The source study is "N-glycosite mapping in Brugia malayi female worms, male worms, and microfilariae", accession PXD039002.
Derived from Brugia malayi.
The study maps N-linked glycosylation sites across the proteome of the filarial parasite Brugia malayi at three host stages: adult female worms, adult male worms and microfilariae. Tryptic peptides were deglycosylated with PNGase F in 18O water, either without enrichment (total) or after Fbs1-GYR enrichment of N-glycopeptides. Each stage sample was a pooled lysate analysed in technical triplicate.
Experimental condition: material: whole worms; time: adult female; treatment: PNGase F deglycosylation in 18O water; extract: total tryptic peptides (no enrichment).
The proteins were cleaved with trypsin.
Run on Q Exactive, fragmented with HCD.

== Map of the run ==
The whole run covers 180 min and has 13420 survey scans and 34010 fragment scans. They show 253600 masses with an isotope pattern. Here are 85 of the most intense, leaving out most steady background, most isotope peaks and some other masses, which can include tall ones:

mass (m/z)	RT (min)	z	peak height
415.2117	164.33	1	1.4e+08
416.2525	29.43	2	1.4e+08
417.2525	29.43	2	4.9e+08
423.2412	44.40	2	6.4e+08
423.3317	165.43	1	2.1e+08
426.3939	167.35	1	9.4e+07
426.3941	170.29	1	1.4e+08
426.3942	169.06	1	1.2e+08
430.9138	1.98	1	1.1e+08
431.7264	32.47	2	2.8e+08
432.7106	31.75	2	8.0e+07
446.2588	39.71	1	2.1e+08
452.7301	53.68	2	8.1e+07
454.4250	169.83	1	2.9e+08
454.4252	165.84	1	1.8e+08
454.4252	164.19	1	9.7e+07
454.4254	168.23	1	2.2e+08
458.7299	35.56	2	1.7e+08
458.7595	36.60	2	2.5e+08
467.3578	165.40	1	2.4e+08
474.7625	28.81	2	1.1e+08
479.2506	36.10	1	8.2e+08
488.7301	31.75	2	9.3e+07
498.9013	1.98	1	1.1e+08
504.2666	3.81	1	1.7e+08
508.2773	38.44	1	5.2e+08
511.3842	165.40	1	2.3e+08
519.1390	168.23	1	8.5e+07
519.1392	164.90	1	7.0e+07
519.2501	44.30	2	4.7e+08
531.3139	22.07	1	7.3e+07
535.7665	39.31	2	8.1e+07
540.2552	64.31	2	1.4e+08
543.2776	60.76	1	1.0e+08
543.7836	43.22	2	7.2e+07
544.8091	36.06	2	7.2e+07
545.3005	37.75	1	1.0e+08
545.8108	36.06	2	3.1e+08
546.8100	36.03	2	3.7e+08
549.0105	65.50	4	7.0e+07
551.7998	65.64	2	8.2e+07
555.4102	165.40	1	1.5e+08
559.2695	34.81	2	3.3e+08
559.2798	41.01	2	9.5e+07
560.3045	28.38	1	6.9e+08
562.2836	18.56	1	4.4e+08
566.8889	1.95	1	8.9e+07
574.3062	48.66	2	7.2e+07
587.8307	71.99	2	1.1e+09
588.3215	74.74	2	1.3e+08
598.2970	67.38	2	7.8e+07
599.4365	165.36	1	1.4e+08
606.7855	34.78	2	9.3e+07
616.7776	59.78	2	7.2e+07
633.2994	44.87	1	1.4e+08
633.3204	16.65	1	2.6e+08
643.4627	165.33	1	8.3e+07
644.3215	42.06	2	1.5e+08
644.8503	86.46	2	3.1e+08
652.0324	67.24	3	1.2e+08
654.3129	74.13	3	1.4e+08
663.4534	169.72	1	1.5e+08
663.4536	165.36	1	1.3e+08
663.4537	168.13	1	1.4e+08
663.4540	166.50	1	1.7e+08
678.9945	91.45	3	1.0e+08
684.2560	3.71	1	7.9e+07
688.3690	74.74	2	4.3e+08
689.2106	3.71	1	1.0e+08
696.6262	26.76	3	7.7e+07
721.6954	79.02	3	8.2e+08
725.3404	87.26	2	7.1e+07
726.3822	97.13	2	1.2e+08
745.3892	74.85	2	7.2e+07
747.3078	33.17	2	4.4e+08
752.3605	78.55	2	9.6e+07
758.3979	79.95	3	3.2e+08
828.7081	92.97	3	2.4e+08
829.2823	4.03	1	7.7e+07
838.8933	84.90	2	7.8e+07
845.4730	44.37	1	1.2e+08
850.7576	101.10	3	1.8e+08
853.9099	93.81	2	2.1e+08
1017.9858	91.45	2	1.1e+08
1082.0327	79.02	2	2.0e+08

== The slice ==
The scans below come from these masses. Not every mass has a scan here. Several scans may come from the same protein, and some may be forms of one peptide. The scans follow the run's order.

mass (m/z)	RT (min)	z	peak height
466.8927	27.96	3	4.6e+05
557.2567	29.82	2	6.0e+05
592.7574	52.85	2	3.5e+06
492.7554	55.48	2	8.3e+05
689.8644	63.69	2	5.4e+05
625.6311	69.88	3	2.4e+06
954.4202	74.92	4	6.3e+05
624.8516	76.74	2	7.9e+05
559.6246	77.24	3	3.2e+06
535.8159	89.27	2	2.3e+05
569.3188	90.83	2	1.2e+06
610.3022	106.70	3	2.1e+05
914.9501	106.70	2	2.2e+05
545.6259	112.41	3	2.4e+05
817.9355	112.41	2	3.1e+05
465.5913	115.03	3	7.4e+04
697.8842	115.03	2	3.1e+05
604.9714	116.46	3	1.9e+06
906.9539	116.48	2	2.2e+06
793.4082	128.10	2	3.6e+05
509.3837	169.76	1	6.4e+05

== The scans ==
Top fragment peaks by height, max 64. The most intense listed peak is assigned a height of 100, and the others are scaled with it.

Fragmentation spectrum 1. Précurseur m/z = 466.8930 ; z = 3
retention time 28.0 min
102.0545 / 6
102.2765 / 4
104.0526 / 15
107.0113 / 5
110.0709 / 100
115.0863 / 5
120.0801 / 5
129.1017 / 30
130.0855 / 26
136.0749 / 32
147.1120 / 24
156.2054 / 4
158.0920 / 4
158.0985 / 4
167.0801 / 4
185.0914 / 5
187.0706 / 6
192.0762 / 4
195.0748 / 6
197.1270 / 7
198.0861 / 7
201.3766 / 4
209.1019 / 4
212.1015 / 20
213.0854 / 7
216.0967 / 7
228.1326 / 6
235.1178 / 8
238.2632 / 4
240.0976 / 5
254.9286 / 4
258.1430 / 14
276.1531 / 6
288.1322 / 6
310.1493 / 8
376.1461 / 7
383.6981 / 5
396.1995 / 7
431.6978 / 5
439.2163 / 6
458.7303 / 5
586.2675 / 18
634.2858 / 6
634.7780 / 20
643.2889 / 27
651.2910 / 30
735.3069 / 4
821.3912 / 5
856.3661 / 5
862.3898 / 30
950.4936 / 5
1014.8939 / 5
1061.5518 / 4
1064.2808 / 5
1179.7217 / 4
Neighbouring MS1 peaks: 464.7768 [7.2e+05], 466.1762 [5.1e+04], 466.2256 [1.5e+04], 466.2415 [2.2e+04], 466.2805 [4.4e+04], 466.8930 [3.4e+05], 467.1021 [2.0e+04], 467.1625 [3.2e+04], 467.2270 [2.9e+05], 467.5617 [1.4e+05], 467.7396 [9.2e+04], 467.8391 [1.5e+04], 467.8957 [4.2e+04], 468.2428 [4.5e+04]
Fragment matches: y1+ = 147.1120 | y2+ = 276.1531 | y3+ = 439.2163 | y5+ = 651.2910 | y7+ = 862.3898 | y7++ = 431.6978 | y10++ = 586.2675 | y11++ = 643.2889 | b2+ = 228.1326 | y1-H2O+ = 129.1017 | y1-NH3+ = 130.0855 | y2-H2O+ = 258.1430 | y11-H2O++ = 634.2858 | y11-NH3++ = 634.7780 | int PD-CO = 185.0914 | int NT-H2O = 198.0861 | int AH = 209.1019 | int PN = 212.1015 | int PD = 213.0854 | int NT = 216.0967 | int HP = 235.1178 | int TAH = 310.1493 | int PDY = 376.1461 | immonium E = 102.0545 | immonium H = 110.0709 | immonium Y = 136.0749
Best hit: INTAHPNPDYEK
Confidence: 99%
From: N-acyl-aliphatic-L-amino acid amidohydrolase (Bm17575, A0A4E9FDX0)

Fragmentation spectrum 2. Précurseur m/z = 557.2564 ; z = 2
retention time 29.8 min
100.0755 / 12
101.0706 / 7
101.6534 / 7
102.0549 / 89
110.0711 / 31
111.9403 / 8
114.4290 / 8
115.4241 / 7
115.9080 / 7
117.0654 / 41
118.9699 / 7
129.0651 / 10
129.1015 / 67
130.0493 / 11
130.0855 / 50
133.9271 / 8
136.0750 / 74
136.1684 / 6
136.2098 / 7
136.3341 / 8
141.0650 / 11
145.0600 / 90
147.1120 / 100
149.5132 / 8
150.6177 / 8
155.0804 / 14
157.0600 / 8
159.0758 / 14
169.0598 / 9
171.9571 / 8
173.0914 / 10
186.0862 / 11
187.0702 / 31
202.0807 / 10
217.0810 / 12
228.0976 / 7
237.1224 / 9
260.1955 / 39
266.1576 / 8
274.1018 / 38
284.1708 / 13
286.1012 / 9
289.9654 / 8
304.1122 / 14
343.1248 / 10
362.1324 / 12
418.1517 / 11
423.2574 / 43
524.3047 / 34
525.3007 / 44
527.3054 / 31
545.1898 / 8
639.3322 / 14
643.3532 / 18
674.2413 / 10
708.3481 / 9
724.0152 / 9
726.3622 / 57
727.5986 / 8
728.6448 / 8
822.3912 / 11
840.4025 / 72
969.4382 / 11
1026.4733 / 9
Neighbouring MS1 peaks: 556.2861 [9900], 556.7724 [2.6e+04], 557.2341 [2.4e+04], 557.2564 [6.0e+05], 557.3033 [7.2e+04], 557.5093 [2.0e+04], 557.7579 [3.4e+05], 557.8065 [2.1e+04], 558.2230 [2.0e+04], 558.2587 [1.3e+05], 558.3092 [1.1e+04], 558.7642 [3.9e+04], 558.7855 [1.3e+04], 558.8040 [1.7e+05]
Fragment matches: y1+ = 147.1120 | y2+ = 260.1955 | y3+ = 423.2574 | y4+ = 524.3047 | y5+ = 639.3322 | y6+ = 726.3622 | y7+ = 840.4025 | y8+ = 969.4382 | y9+ = 1026.4733 | b2+ = 145.0600 | b3+ = 274.1018 | y1-H2O+ = 129.1015 | y1-NH3+ = 130.0855 | y6-H2O+ = 708.3481 | y7-H2O+ = 822.3912 | a2+ = 117.0654 | int GE-CO = 159.0758 | int GE-H2O = 169.0598 | int GE = 187.0702 | int NS = 202.0807 | int DT = 217.0810 | int SDT-H2O = 286.1012 | int SDT = 304.1122 | int NSDT = 418.1517 | immonium E = 102.0549 | immonium Y = 136.0750
Best hit: SGENSDTYLK
Confidence: 99%
From: glutamine synthetase (Bm13752, A0A4E9F1V3)

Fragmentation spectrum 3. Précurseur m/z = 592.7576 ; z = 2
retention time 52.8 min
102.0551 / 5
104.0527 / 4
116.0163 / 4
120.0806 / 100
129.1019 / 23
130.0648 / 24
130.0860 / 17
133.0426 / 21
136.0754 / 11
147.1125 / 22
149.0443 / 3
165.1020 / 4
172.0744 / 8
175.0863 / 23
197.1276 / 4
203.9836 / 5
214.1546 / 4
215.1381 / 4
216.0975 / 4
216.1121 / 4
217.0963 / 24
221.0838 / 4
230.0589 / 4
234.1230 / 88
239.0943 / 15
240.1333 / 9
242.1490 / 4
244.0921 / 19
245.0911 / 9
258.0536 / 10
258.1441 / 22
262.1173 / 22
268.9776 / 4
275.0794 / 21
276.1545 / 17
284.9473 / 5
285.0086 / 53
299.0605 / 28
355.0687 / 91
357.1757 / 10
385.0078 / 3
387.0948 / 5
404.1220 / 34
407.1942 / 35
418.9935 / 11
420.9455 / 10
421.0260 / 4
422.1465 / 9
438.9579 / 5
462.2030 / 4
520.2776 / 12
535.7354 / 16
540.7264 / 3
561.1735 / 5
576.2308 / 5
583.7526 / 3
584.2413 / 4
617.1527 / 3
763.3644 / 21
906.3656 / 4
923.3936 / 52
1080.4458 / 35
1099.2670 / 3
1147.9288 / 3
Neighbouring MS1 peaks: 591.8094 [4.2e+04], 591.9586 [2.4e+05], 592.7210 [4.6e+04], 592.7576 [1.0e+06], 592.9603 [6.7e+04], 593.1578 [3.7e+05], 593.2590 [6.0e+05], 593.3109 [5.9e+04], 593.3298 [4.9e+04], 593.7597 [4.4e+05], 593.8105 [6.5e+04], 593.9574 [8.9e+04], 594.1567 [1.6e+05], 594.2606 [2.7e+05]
Fragment matches: y1+ = 147.1125 | y2+ = 276.1545 | y3+ = 407.1942 | y4+ = 520.2776 | y6+ = 763.3644 | y7+ = 923.3936 | y7++ = 462.2030 | y8++ = 535.7354 | b2+ = 262.1173 | b3+ = 422.1465 | y1-H2O+ = 129.1019 | y1-NH3+ = 130.0860 | y2-H2O+ = 258.1441 | y7-NH3+ = 906.3656 | b2-NH3+ = 245.0911 | a2+ = 234.1230 | precursor-H2O++ = 583.7526 | precursor-NH3++ = 584.2413 | int NE-CO = 216.0975 | int NE = 244.0921 | int C(cam)N = 275.0794 | int NEI = 357.1757 | int C(cam)NE = 404.1220 | immonium E = 102.0551 | immonium M = 104.0527 | immonium F = 120.0806 | immonium C(cam) = 133.0426
Best hit: NFC(cam)NEIMEK
Confidence: 99%
From: glutamine synthetase (Bm13752, A0A4E9F1V3)

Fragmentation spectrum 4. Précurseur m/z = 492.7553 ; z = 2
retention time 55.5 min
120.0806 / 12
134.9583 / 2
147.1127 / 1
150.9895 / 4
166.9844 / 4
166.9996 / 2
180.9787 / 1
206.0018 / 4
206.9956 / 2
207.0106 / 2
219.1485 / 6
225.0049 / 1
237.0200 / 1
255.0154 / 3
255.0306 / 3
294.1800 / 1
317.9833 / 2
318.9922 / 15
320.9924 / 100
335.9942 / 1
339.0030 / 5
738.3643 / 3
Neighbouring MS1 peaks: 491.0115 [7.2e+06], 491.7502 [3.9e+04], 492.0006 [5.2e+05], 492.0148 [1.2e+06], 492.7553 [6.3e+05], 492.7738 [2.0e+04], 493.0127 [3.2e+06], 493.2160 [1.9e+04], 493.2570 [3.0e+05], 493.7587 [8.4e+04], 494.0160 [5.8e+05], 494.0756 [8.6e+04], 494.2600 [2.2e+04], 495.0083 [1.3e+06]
Fragment matches: y1+ = 147.1127 | y2+ = 294.1800 | y6+ = 738.3643 | a2+ = 219.1485 | immonium F = 120.0806
Best hit: FVESEVFK
Confidence: 90%
From: N-acyl-aliphatic-L-amino acid amidohydrolase (Bm17575, A0A4E9FDX0)

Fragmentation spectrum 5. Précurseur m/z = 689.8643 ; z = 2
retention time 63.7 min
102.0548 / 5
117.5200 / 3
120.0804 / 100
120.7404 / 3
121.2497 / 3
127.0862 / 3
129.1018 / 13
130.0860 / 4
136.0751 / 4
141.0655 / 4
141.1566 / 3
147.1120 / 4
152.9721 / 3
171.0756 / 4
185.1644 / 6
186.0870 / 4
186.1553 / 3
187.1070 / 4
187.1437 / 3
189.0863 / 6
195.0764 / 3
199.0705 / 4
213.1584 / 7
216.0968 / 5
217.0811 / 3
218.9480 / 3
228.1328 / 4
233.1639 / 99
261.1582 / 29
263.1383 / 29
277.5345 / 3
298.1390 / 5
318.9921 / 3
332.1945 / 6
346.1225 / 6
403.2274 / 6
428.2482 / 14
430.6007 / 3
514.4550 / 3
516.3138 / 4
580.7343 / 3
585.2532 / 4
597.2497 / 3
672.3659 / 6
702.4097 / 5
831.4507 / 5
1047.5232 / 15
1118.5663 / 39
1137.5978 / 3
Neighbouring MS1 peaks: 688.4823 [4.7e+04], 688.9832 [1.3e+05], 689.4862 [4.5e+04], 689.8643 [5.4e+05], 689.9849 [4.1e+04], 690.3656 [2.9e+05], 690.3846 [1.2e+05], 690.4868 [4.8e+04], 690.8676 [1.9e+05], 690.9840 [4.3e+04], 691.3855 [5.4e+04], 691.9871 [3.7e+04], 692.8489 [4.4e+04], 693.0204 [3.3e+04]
Fragment matches: y1+ = 147.1120 | y4+ = 403.2274 | y5+ = 516.3138 | y7+ = 702.4097 | y8+ = 831.4507 | y10+ = 1047.5232 | y11+ = 1118.5663 | b2+ = 261.1582 | b3+ = 332.1945 | y1-H2O+ = 129.1018 | y1-NH3+ = 130.0860 | a2+ = 233.1639 | int VI-CO = 185.1644 | int NA = 186.0870 | int SV = 187.1070 | int SE-CO = 189.0863 | int SE-H2O = 199.0705 | int VI = 213.1584 | int SE = 217.0811 | int IN = 228.1328 | int SEE = 346.1225 | immonium E = 102.0548 | immonium F = 120.0804
Best hit: FIASEESVINAAK
Confidence: 99%
From: BMA-PFD-5, isoform a (bma-pfd-5, A0A0J9Y5W0)

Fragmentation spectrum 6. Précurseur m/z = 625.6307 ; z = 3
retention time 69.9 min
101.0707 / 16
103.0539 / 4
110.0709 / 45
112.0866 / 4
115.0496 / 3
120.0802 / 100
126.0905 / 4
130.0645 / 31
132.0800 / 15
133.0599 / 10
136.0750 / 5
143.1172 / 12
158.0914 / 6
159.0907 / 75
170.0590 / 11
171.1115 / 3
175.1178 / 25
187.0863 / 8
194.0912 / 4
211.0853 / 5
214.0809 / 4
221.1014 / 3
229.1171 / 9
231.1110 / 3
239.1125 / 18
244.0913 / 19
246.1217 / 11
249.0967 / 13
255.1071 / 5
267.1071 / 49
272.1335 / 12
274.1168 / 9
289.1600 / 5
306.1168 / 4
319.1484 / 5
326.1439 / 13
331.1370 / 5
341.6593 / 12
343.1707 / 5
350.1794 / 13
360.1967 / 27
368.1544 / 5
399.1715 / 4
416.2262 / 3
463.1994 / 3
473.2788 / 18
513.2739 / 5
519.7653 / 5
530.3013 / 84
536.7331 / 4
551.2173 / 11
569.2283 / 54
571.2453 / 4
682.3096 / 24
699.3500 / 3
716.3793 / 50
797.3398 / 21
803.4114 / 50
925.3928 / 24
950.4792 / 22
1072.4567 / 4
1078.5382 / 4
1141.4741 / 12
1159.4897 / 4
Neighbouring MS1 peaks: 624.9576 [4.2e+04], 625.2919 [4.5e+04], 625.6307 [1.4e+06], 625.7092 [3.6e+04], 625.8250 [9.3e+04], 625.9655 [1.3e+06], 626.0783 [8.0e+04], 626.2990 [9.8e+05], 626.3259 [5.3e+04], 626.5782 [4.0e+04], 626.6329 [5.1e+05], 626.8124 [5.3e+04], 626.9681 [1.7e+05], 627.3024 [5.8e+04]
Fragment matches: y1+ = 175.1178 | y2+ = 289.1600 | y3+ = 360.1967 | y4+ = 473.2788 | y5+ = 530.3013 | y6+ = 716.3793 | y7+ = 803.4114 | y8+ = 950.4792 | y9+ = 1078.5382 | b2+ = 267.1071 | b3+ = 368.1544 | b5+ = 569.2283 | b6+ = 682.3096 | b6++ = 341.6593 | b7+ = 797.3398 | b7++ = 399.1715 | b8+ = 925.3928 | b8++ = 463.1994 | b9+ = 1072.4567 | b9++ = 536.7331 | b10+ = 1159.4897 | y1-NH3+ = 158.0914 | y2-NH3+ = 272.1335 | y3-NH3+ = 343.1707 | y5-NH3+ = 513.2739 | y6-NH3+ = 699.3500 | y6-NH3++ = 350.1794 | b2-H2O+ = 249.0967 | b5-H2O+ = 551.2173 | b10-H2O+ = 1141.4741 | b10-H2O++ = 571.2453 | a2+ = 239.1125 | int GI-CO = 143.1172 | int GI = 171.1115 | int ID = 229.1171 | int DQ = 244.0913 | int SW-CO = 246.1217 | int SW = 274.1168 | int SWG = 331.1370 | immonium Q = 101.0707 | immonium H = 110.0709 | immonium R-NH3 = 112.0866 | immonium F = 120.0802 | immonium W = 159.0907
Best hit: HETSNIDQFSWGIANR
Confidence: 99%
From: glutamine synthetase (Bm13752, A0A4E9F1V3)

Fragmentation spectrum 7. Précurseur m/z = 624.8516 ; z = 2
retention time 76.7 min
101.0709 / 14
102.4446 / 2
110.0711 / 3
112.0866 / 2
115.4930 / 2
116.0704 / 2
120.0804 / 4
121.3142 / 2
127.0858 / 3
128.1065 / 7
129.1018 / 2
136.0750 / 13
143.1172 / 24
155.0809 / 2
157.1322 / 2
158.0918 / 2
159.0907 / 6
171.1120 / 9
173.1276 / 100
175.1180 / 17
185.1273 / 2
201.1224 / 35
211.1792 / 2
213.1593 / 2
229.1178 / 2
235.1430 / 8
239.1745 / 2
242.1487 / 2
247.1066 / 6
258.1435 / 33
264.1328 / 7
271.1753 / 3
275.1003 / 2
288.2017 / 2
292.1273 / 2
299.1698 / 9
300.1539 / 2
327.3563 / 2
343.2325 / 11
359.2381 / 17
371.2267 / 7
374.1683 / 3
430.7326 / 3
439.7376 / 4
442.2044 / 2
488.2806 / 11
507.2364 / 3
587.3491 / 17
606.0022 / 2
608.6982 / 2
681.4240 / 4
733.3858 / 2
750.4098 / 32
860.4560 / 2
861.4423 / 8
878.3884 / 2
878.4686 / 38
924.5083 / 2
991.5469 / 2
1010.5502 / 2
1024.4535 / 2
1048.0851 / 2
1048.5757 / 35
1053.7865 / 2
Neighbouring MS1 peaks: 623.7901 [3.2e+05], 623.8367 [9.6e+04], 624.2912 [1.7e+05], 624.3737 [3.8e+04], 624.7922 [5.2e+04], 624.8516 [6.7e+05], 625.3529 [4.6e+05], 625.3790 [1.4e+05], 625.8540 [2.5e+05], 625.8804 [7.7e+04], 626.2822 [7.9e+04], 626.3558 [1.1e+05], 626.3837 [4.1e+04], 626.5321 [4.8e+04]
Fragment matches: y1+ = 175.1180 | y2+ = 288.2017 | y3+ = 359.2381 | y4+ = 488.2806 | y5+ = 587.3491 | y6+ = 750.4098 | y7+ = 878.4686 | y7++ = 439.7376 | y8+ = 991.5469 | y9+ = 1048.5757 | b2+ = 201.1224 | b3+ = 258.1435 | b4+ = 371.2267 | y1-NH3+ = 158.0918 | y2-NH3+ = 271.1753 | y6-NH3+ = 733.3858 | y7-H2O+ = 860.4560 | y7-NH3+ = 861.4423 | y7-H2O++ = 430.7326 | a2+ = 173.1276 | a4+ = 343.2325 | int IG-CO = 143.1172 | int AI-CO = 157.1322 | int IG = 171.1120 | int AI = 185.1273 | int VE = 229.1178 | int IQ = 242.1487 | int QY-CO = 264.1328 | int QY = 292.1273 | int GIQ = 299.1698 | int VEA = 300.1539 | immonium Q = 101.0709 | immonium R-NH3 = 112.0866 | immonium Y = 136.0750
Best hit: SIGIQYVEAIR
Confidence: 99%
From: N-acyl-aliphatic-L-amino acid amidohydrolase (Bm17575, A0A4E9FDX0)

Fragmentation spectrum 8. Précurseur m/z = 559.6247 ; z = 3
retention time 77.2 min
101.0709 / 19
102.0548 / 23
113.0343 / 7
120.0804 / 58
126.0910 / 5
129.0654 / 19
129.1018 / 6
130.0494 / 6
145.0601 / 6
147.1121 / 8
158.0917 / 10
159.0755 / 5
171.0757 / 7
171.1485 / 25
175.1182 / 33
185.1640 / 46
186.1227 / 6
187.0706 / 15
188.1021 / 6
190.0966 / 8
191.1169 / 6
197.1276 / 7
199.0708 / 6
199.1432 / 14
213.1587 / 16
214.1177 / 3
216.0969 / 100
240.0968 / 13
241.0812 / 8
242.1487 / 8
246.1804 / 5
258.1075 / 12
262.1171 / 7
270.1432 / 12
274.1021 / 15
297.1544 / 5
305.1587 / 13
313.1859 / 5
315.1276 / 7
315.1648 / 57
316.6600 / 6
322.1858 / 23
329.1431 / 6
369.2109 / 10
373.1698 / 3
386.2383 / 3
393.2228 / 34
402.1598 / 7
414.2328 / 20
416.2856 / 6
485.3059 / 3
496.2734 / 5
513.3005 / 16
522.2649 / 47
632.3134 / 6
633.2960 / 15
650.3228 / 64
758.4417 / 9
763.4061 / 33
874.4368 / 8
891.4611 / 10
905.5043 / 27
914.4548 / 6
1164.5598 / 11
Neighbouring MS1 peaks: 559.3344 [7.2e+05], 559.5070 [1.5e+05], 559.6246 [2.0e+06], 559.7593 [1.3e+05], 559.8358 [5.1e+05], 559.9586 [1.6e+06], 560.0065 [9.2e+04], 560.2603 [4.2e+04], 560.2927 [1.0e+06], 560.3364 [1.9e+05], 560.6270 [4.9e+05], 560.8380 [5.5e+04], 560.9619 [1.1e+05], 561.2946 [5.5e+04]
Fragment matches: nothing assigned
Best hit: unknown

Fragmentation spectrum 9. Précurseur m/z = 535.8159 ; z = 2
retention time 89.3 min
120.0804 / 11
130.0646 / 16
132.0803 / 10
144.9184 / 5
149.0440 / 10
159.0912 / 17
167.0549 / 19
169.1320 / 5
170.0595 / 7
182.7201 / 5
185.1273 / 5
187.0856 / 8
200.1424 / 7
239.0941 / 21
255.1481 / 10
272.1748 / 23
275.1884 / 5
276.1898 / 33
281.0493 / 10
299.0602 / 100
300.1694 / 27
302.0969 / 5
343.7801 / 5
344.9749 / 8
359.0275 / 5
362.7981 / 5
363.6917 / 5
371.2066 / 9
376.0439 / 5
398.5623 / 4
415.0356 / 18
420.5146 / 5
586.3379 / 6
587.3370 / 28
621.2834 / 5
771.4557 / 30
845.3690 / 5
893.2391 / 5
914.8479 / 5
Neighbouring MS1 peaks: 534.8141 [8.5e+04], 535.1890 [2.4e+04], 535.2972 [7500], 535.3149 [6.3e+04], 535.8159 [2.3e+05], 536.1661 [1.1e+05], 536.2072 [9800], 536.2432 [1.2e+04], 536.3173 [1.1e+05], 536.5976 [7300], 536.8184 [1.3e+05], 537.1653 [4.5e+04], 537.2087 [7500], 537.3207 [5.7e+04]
Fragment matches: nothing assigned
Best hit: no confident match

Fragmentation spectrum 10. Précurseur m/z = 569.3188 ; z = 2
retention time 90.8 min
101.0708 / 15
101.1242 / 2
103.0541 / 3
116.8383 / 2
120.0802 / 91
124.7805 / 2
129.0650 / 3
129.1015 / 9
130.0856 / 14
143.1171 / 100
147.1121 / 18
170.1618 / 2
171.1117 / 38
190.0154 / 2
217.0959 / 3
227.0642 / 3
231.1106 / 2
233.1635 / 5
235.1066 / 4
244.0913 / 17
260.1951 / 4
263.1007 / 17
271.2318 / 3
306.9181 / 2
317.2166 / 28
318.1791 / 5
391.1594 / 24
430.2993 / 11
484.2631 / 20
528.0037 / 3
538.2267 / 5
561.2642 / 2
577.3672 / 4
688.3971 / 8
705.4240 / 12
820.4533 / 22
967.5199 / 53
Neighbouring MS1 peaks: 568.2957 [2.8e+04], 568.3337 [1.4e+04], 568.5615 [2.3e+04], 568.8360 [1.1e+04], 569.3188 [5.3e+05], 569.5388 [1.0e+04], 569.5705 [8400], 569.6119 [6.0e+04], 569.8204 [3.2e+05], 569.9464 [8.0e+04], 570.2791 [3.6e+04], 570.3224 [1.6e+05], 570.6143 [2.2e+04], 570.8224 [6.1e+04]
Fragment matches: y1+ = 147.1121 | y2+ = 260.1951 | y3+ = 317.2166 | y4+ = 430.2993 | y5+ = 577.3672 | y6+ = 705.4240 | y7+ = 820.4533 | y8+ = 967.5199 | y8++ = 484.2631 | b2+ = 171.1117 | b3+ = 318.1791 | b5+ = 561.2642 | y1-H2O+ = 129.1015 | y1-NH3+ = 130.0856 | y6-NH3+ = 688.3971 | a2+ = 143.1171 | int FD-CO = 235.1066 | int DQ = 244.0913 | int FD = 263.1007 | int FDQ = 391.1594 | int FDQF = 538.2267 | immonium Q = 101.0708 | immonium F = 120.0802
Best hit: AVFDQFIGLK
Confidence: 99%
From: glutamine synthetase (Bm13752, A0A4E9F1V3)

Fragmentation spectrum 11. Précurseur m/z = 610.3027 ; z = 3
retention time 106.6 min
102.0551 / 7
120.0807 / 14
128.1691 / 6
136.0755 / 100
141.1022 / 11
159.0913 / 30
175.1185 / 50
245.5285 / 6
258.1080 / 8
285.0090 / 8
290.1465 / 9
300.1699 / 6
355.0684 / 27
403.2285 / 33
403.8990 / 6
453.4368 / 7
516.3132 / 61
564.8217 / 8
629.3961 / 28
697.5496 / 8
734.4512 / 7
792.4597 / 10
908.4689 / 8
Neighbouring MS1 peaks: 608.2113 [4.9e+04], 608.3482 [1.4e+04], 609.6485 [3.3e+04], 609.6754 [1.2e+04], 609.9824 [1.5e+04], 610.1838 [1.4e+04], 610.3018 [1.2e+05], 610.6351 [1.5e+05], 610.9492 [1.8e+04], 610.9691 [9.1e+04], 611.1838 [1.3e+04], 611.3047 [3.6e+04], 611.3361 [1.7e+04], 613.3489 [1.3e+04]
Fragment matches: y1+ = 175.1185 | y2+ = 290.1465 | y3+ = 403.2285 | y4+ = 516.3132 | y5+ = 629.3961 | y6+ = 792.4597 | b2+ = 300.1699 | int EQ = 258.1080 | immonium E = 102.0551 | immonium F = 120.0807 | immonium Y = 136.0755 | immonium W = 159.0913
Best hit: IWFGM(ox)EQEYLLLDR
Confidence: 99%
From: glutamine synthetase (Bm13752, A0A4E9F1V3)

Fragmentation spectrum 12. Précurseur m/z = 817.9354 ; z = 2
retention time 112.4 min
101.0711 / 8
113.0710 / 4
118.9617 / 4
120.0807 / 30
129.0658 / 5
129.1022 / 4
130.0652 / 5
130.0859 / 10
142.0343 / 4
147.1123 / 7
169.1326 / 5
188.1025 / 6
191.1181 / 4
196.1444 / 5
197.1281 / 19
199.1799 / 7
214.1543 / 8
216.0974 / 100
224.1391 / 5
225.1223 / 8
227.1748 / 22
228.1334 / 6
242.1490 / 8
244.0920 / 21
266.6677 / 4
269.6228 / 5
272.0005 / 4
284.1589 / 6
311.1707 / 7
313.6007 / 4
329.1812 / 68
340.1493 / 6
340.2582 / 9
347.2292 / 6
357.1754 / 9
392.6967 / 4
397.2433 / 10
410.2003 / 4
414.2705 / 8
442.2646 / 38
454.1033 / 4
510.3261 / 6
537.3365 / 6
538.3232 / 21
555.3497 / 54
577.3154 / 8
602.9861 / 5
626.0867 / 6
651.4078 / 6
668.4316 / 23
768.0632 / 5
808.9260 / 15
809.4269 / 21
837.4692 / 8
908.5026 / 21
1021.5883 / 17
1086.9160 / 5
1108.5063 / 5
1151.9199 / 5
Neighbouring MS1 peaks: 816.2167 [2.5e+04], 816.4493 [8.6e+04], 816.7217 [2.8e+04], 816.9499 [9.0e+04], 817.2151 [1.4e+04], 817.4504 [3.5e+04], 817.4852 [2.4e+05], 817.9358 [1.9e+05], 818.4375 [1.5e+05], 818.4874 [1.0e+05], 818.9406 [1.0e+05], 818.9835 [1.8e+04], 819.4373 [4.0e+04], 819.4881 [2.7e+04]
Fragment matches: y1+ = 147.1123 | y3+ = 347.2292 | y5+ = 577.3154 | y7+ = 837.4692 | y8+ = 908.5026 | y9+ = 1021.5883 | b2+ = 242.1490 | b3+ = 357.1754 | y1-H2O+ = 129.1022 | y1-NH3+ = 130.0859 | b2-H2O+ = 224.1391 | b2-NH3+ = 225.1223 | b3-NH3+ = 340.1493 | a1+ = 101.0711 | a2+ = 214.1543 | a3+ = 329.1812 | precursor-H2O++ = 808.9260 | immonium F = 120.0807 | precursor-H2O++ iso1 = 809.4269
Best hit: QLDQEIAFLTESLK
Confidence: 99%
From: BMA-PFD-5, isoform a (bma-pfd-5, A0A0J9Y5W0)

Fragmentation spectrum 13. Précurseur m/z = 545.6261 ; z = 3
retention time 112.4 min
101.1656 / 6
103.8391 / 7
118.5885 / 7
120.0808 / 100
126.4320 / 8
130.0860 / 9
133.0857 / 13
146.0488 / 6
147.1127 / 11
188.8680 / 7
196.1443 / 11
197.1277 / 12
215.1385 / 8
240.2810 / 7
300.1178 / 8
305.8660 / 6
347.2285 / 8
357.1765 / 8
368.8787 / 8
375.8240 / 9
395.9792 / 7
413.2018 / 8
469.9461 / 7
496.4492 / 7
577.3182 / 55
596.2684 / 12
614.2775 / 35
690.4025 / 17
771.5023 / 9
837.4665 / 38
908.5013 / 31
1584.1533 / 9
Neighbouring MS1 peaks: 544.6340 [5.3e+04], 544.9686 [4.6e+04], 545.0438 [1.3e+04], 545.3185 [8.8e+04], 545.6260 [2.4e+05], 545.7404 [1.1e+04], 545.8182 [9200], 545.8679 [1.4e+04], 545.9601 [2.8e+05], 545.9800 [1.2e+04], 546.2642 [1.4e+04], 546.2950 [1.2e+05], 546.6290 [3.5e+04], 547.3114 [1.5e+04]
Same neutral mass as scan 12, in a different charge state and at about the same time. Recurring here: scan 12's b3+, y1+, y3+, y5+, y7+ and y8+.
Fragment matches: y1+ = 147.1127 | y3+ = 347.2285 | y5+ = 577.3182 | y6+ = 690.4025 | y7+ = 837.4665 | y8+ = 908.5013 | b3+ = 357.1765 | b5+ = 614.2775 | y1-NH3+ = 130.0860 | b5-H2O+ = 596.2684 | int LT-H2O = 197.1277 | int LT = 215.1385 | immonium F = 120.0808
Best hit: QLDQEIAFLTESLK
Confidence: 99%
From: BMA-PFD-5, isoform a (bma-pfd-5, A0A0J9Y5W0)

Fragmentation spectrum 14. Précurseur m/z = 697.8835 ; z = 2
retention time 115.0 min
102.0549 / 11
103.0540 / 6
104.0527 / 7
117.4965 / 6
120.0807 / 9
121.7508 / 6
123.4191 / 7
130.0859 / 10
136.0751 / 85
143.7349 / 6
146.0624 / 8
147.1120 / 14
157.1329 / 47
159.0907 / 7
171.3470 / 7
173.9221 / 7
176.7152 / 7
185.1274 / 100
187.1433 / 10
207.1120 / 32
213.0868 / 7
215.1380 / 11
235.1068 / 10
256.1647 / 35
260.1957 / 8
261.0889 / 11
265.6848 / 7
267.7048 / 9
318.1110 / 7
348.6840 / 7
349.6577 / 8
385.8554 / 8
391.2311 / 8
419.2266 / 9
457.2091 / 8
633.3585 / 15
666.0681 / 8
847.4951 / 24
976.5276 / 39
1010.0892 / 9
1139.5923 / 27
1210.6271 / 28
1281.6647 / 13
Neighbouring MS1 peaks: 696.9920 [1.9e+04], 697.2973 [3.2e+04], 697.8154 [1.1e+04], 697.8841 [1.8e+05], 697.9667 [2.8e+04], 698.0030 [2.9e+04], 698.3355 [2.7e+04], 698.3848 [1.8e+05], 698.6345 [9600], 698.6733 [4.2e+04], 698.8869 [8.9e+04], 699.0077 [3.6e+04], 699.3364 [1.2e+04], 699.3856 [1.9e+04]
Fragment matches: y1+ = 147.1120 | y2+ = 260.1957 | y5+ = 633.3585 | y7+ = 847.4951 | y8+ = 976.5276 | y9+ = 1139.5923 | y10+ = 1210.6271 | y11+ = 1281.6647 | b2+ = 185.1274 | b3+ = 256.1647 | b4+ = 419.2266 | y1-NH3+ = 130.0859 | a2+ = 157.1329 | a4+ = 391.2311 | int TL-CO = 187.1433 | int AY-CO = 207.1120 | int TL = 215.1380 | int AY = 235.1068 | int ME = 261.0889 | immonium E = 102.0549 | immonium M = 104.0527 | immonium Y = 136.0751
Best hit: IAAYETLMELIK
Confidence: 99%
From: BMA-IMB-1 (bma-imb-1, A0A0I9R3H1)

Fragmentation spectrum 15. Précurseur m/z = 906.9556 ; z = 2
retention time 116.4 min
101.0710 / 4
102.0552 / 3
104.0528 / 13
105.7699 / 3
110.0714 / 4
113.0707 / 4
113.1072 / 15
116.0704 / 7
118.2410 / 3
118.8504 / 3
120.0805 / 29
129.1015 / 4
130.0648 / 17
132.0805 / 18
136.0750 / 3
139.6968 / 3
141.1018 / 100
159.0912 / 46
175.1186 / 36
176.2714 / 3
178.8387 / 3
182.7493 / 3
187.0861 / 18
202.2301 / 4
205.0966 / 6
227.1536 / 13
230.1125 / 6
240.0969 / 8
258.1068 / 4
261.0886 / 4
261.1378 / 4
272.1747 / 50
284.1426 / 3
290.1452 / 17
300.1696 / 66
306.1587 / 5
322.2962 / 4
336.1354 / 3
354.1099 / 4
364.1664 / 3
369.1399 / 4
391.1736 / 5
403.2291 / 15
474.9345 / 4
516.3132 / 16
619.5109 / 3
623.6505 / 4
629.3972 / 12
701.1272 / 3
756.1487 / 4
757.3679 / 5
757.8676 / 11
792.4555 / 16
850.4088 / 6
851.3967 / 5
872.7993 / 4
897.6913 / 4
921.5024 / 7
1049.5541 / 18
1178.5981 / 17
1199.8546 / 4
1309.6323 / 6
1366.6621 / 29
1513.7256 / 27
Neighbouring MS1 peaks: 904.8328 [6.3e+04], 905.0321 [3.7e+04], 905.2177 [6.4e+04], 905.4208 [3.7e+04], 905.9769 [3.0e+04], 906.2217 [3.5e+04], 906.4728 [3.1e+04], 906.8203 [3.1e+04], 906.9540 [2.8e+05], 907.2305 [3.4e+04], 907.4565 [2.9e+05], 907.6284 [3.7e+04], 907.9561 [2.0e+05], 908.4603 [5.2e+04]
Compared with scan 11, this peptide measures about 15.99 Da lighter. Shared peaks include that scan's b2+, y1+, y2+, y3+, y4+, y5+ and y6+.
Fragment matches: y1+ = 175.1186 | y2+ = 290.1452 | y3+ = 403.2291 | y4+ = 516.3132 | y5+ = 629.3972 | y6+ = 792.4555 | y7+ = 921.5024 | y8+ = 1049.5541 | y9+ = 1178.5981 | y10+ = 1309.6323 | y11+ = 1366.6621 | y12+ = 1513.7256 | y12++ = 757.3679 | y13++ = 850.4088 | b2+ = 300.1696 | a2+ = 272.1747 | int FG = 205.0966 | int EQ-CO = 230.1125 | int EQ-H2O = 240.0969 | int EQ = 258.1068 | int ME = 261.0886 | int FGM = 336.1354 | int WFG = 391.1736 | immonium Q = 101.0710 | immonium E = 102.0552 | immonium M = 104.0528 | immonium F = 120.0805 | immonium Y = 136.0750 | immonium W = 159.0912
Best hit: IWFGMEQEYLLLDR
Confidence: 99%
From: glutamine synthetase (Bm13752, A0A4E9F1V3)

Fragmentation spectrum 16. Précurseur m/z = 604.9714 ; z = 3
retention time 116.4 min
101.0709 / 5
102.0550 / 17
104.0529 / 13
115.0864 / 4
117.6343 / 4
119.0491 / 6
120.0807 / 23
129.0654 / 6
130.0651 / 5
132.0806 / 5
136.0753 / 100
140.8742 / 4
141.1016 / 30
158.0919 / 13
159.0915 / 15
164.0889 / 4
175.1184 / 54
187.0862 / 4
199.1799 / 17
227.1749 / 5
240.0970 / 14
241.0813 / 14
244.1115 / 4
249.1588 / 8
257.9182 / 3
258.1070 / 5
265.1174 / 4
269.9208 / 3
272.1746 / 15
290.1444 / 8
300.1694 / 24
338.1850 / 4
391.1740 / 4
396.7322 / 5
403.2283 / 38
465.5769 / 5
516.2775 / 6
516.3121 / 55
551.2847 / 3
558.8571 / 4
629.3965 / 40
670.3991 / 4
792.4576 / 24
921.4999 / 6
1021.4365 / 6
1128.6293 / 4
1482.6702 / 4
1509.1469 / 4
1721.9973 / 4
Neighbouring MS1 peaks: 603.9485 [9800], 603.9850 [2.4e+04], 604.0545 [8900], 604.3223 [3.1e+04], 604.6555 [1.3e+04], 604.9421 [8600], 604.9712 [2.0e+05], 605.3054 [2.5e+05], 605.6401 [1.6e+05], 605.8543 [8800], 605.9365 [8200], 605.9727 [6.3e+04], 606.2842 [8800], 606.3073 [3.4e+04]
Same neutral mass as scan 15, in a different charge state and at about the same time. The peaks in common include scan 15's b2+, y1+, y2+, y3+, y4+, y5+, y6+ and y7+.
Fragment matches: y1+ = 175.1184 | y2+ = 290.1444 | y3+ = 403.2283 | y4+ = 516.3121 | y5+ = 629.3965 | y6+ = 792.4576 | y6++ = 396.7322 | y7+ = 921.4999 | b2+ = 300.1694 | b8+ = 1021.4365 | y1-NH3+ = 158.0919 | y8-H2O++ = 516.2775 | a2+ = 272.1746 | int LL-CO = 199.1799 | int LL = 227.1749 | int EQ-H2O = 240.0970 | int EQ = 258.1070 | int WFG = 391.1740 | immonium Q = 101.0709 | immonium E = 102.0550 | immonium M = 104.0529 | immonium F = 120.0807 | immonium Y = 136.0753 | immonium W = 159.0915
Best hit: IWFGMEQEYLLLDR
Confidence: 99%
From: glutamine synthetase (Bm13752, A0A4E9F1V3)

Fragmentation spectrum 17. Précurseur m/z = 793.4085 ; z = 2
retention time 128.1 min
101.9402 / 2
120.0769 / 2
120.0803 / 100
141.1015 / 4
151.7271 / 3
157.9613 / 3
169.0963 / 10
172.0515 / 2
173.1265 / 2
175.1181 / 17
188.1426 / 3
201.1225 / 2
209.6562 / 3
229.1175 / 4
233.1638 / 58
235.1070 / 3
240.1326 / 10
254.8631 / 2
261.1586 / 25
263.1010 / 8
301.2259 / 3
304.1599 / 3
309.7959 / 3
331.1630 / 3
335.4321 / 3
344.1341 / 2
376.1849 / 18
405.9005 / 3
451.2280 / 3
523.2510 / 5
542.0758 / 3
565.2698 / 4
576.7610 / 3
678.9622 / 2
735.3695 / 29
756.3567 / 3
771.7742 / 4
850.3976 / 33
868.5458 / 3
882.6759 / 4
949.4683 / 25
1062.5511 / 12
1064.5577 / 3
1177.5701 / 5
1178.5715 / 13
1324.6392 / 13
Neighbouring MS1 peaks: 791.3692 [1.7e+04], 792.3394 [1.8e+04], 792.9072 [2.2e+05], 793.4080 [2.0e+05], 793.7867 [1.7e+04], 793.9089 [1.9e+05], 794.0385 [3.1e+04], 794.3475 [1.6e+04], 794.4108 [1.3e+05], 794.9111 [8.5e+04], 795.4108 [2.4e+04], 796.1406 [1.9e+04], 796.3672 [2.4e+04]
Fragment matches: y1+ = 175.1181 | y2+ = 304.1599 | y3+ = 451.2280 | y4+ = 565.2698 | y6+ = 735.3695 | y7+ = 850.3976 | y8+ = 949.4683 | y9+ = 1062.5511 | y10+ = 1177.5701 | y11+ = 1324.6392 | b2+ = 261.1586 | b4+ = 523.2510 | a2+ = 233.1638 | int DL-CO = 201.1225 | int DL = 229.1175 | int FD-CO = 235.1070 | int FD = 263.1010 | int LFD = 376.1849 | immonium F = 120.0803 | y10+ iso1 = 1178.5715
Best hit: FLFDLVDGLNFER via the M+1 peak
Confidence: 99%
From: N-acyl-aliphatic-L-amino acid amidohydrolase (Bm17575, A0A4E9FDX0)

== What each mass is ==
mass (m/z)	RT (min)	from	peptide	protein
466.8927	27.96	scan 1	INTAHPNPDYEK	N-acyl-aliphatic-L-amino acid amidohydrolase (A0A4E9FDX0)
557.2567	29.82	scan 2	SGENSDTYLK	glutamine synthetase (A0A4E9F1V3)
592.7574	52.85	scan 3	NFC(cam)NEIMEK	glutamine synthetase (A0A4E9F1V3)
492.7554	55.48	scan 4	FVESEVFK	N-acyl-aliphatic-L-amino acid amidohydrolase (A0A4E9FDX0)
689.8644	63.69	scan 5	FIASEESVINAAK	bma-pfd-5
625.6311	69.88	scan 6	HETSNIDQFSWGIANR	glutamine synthetase (A0A4E9F1V3)
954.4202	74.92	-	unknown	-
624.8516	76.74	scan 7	SIGIQYVEAIR	N-acyl-aliphatic-L-amino acid amidohydrolase (A0A4E9FDX0)
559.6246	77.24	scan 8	unknown	-
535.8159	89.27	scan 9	unknown	-
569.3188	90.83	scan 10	AVFDQFIGLK	glutamine synthetase (A0A4E9F1V3)
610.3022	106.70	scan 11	IWFGM(ox)EQEYLLLDR	glutamine synthetase (A0A4E9F1V3)
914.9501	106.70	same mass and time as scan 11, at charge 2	IWFGM(ox)EQEYLLLDR	glutamine synthetase (A0A4E9F1V3)
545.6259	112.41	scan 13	QLDQEIAFLTESLK	bma-pfd-5
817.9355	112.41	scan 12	QLDQEIAFLTESLK	bma-pfd-5
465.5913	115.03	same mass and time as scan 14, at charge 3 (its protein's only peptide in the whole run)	IAAYETLMELIK	bma-imb-1 (rests on one peptide)
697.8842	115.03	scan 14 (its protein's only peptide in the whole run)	IAAYETLMELIK	bma-imb-1 (rests on one peptide)
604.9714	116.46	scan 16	IWFGMEQEYLLLDR	glutamine synthetase (A0A4E9F1V3)
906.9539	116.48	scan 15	IWFGMEQEYLLLDR	glutamine synthetase (A0A4E9F1V3)
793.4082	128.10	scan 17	FLFDLVDGLNFER via the M+1 peak	N-acyl-aliphatic-L-amino acid amidohydrolase (A0A4E9FDX0)
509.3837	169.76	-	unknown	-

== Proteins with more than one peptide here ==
- Scans 1, 4, 7 and 17: 4 peptides of N-acyl-aliphatic-L-amino acid amidohydrolase (Bm17575, A0A4E9FDX0). These scans cover residues 25-36, 40-52, 120-130 and 165-172 of its 410 residues.
- Scans 2, 3, 6, 10, 11, 15 and 16: 5 peptides of glutamine synthetase (Bm13752, A0A4E9F1V3). These scans cover residues 12-21, 73-82, 117-125, 131-144 and 308-323 of its 366 residues.
- Scans 5, 12 and 13: 2 peptides of BMA-PFD-5, isoform a (bma-pfd-5, A0A0J9Y5W0). These scans cover residues 26-39 and 48-60 of its 164 residues.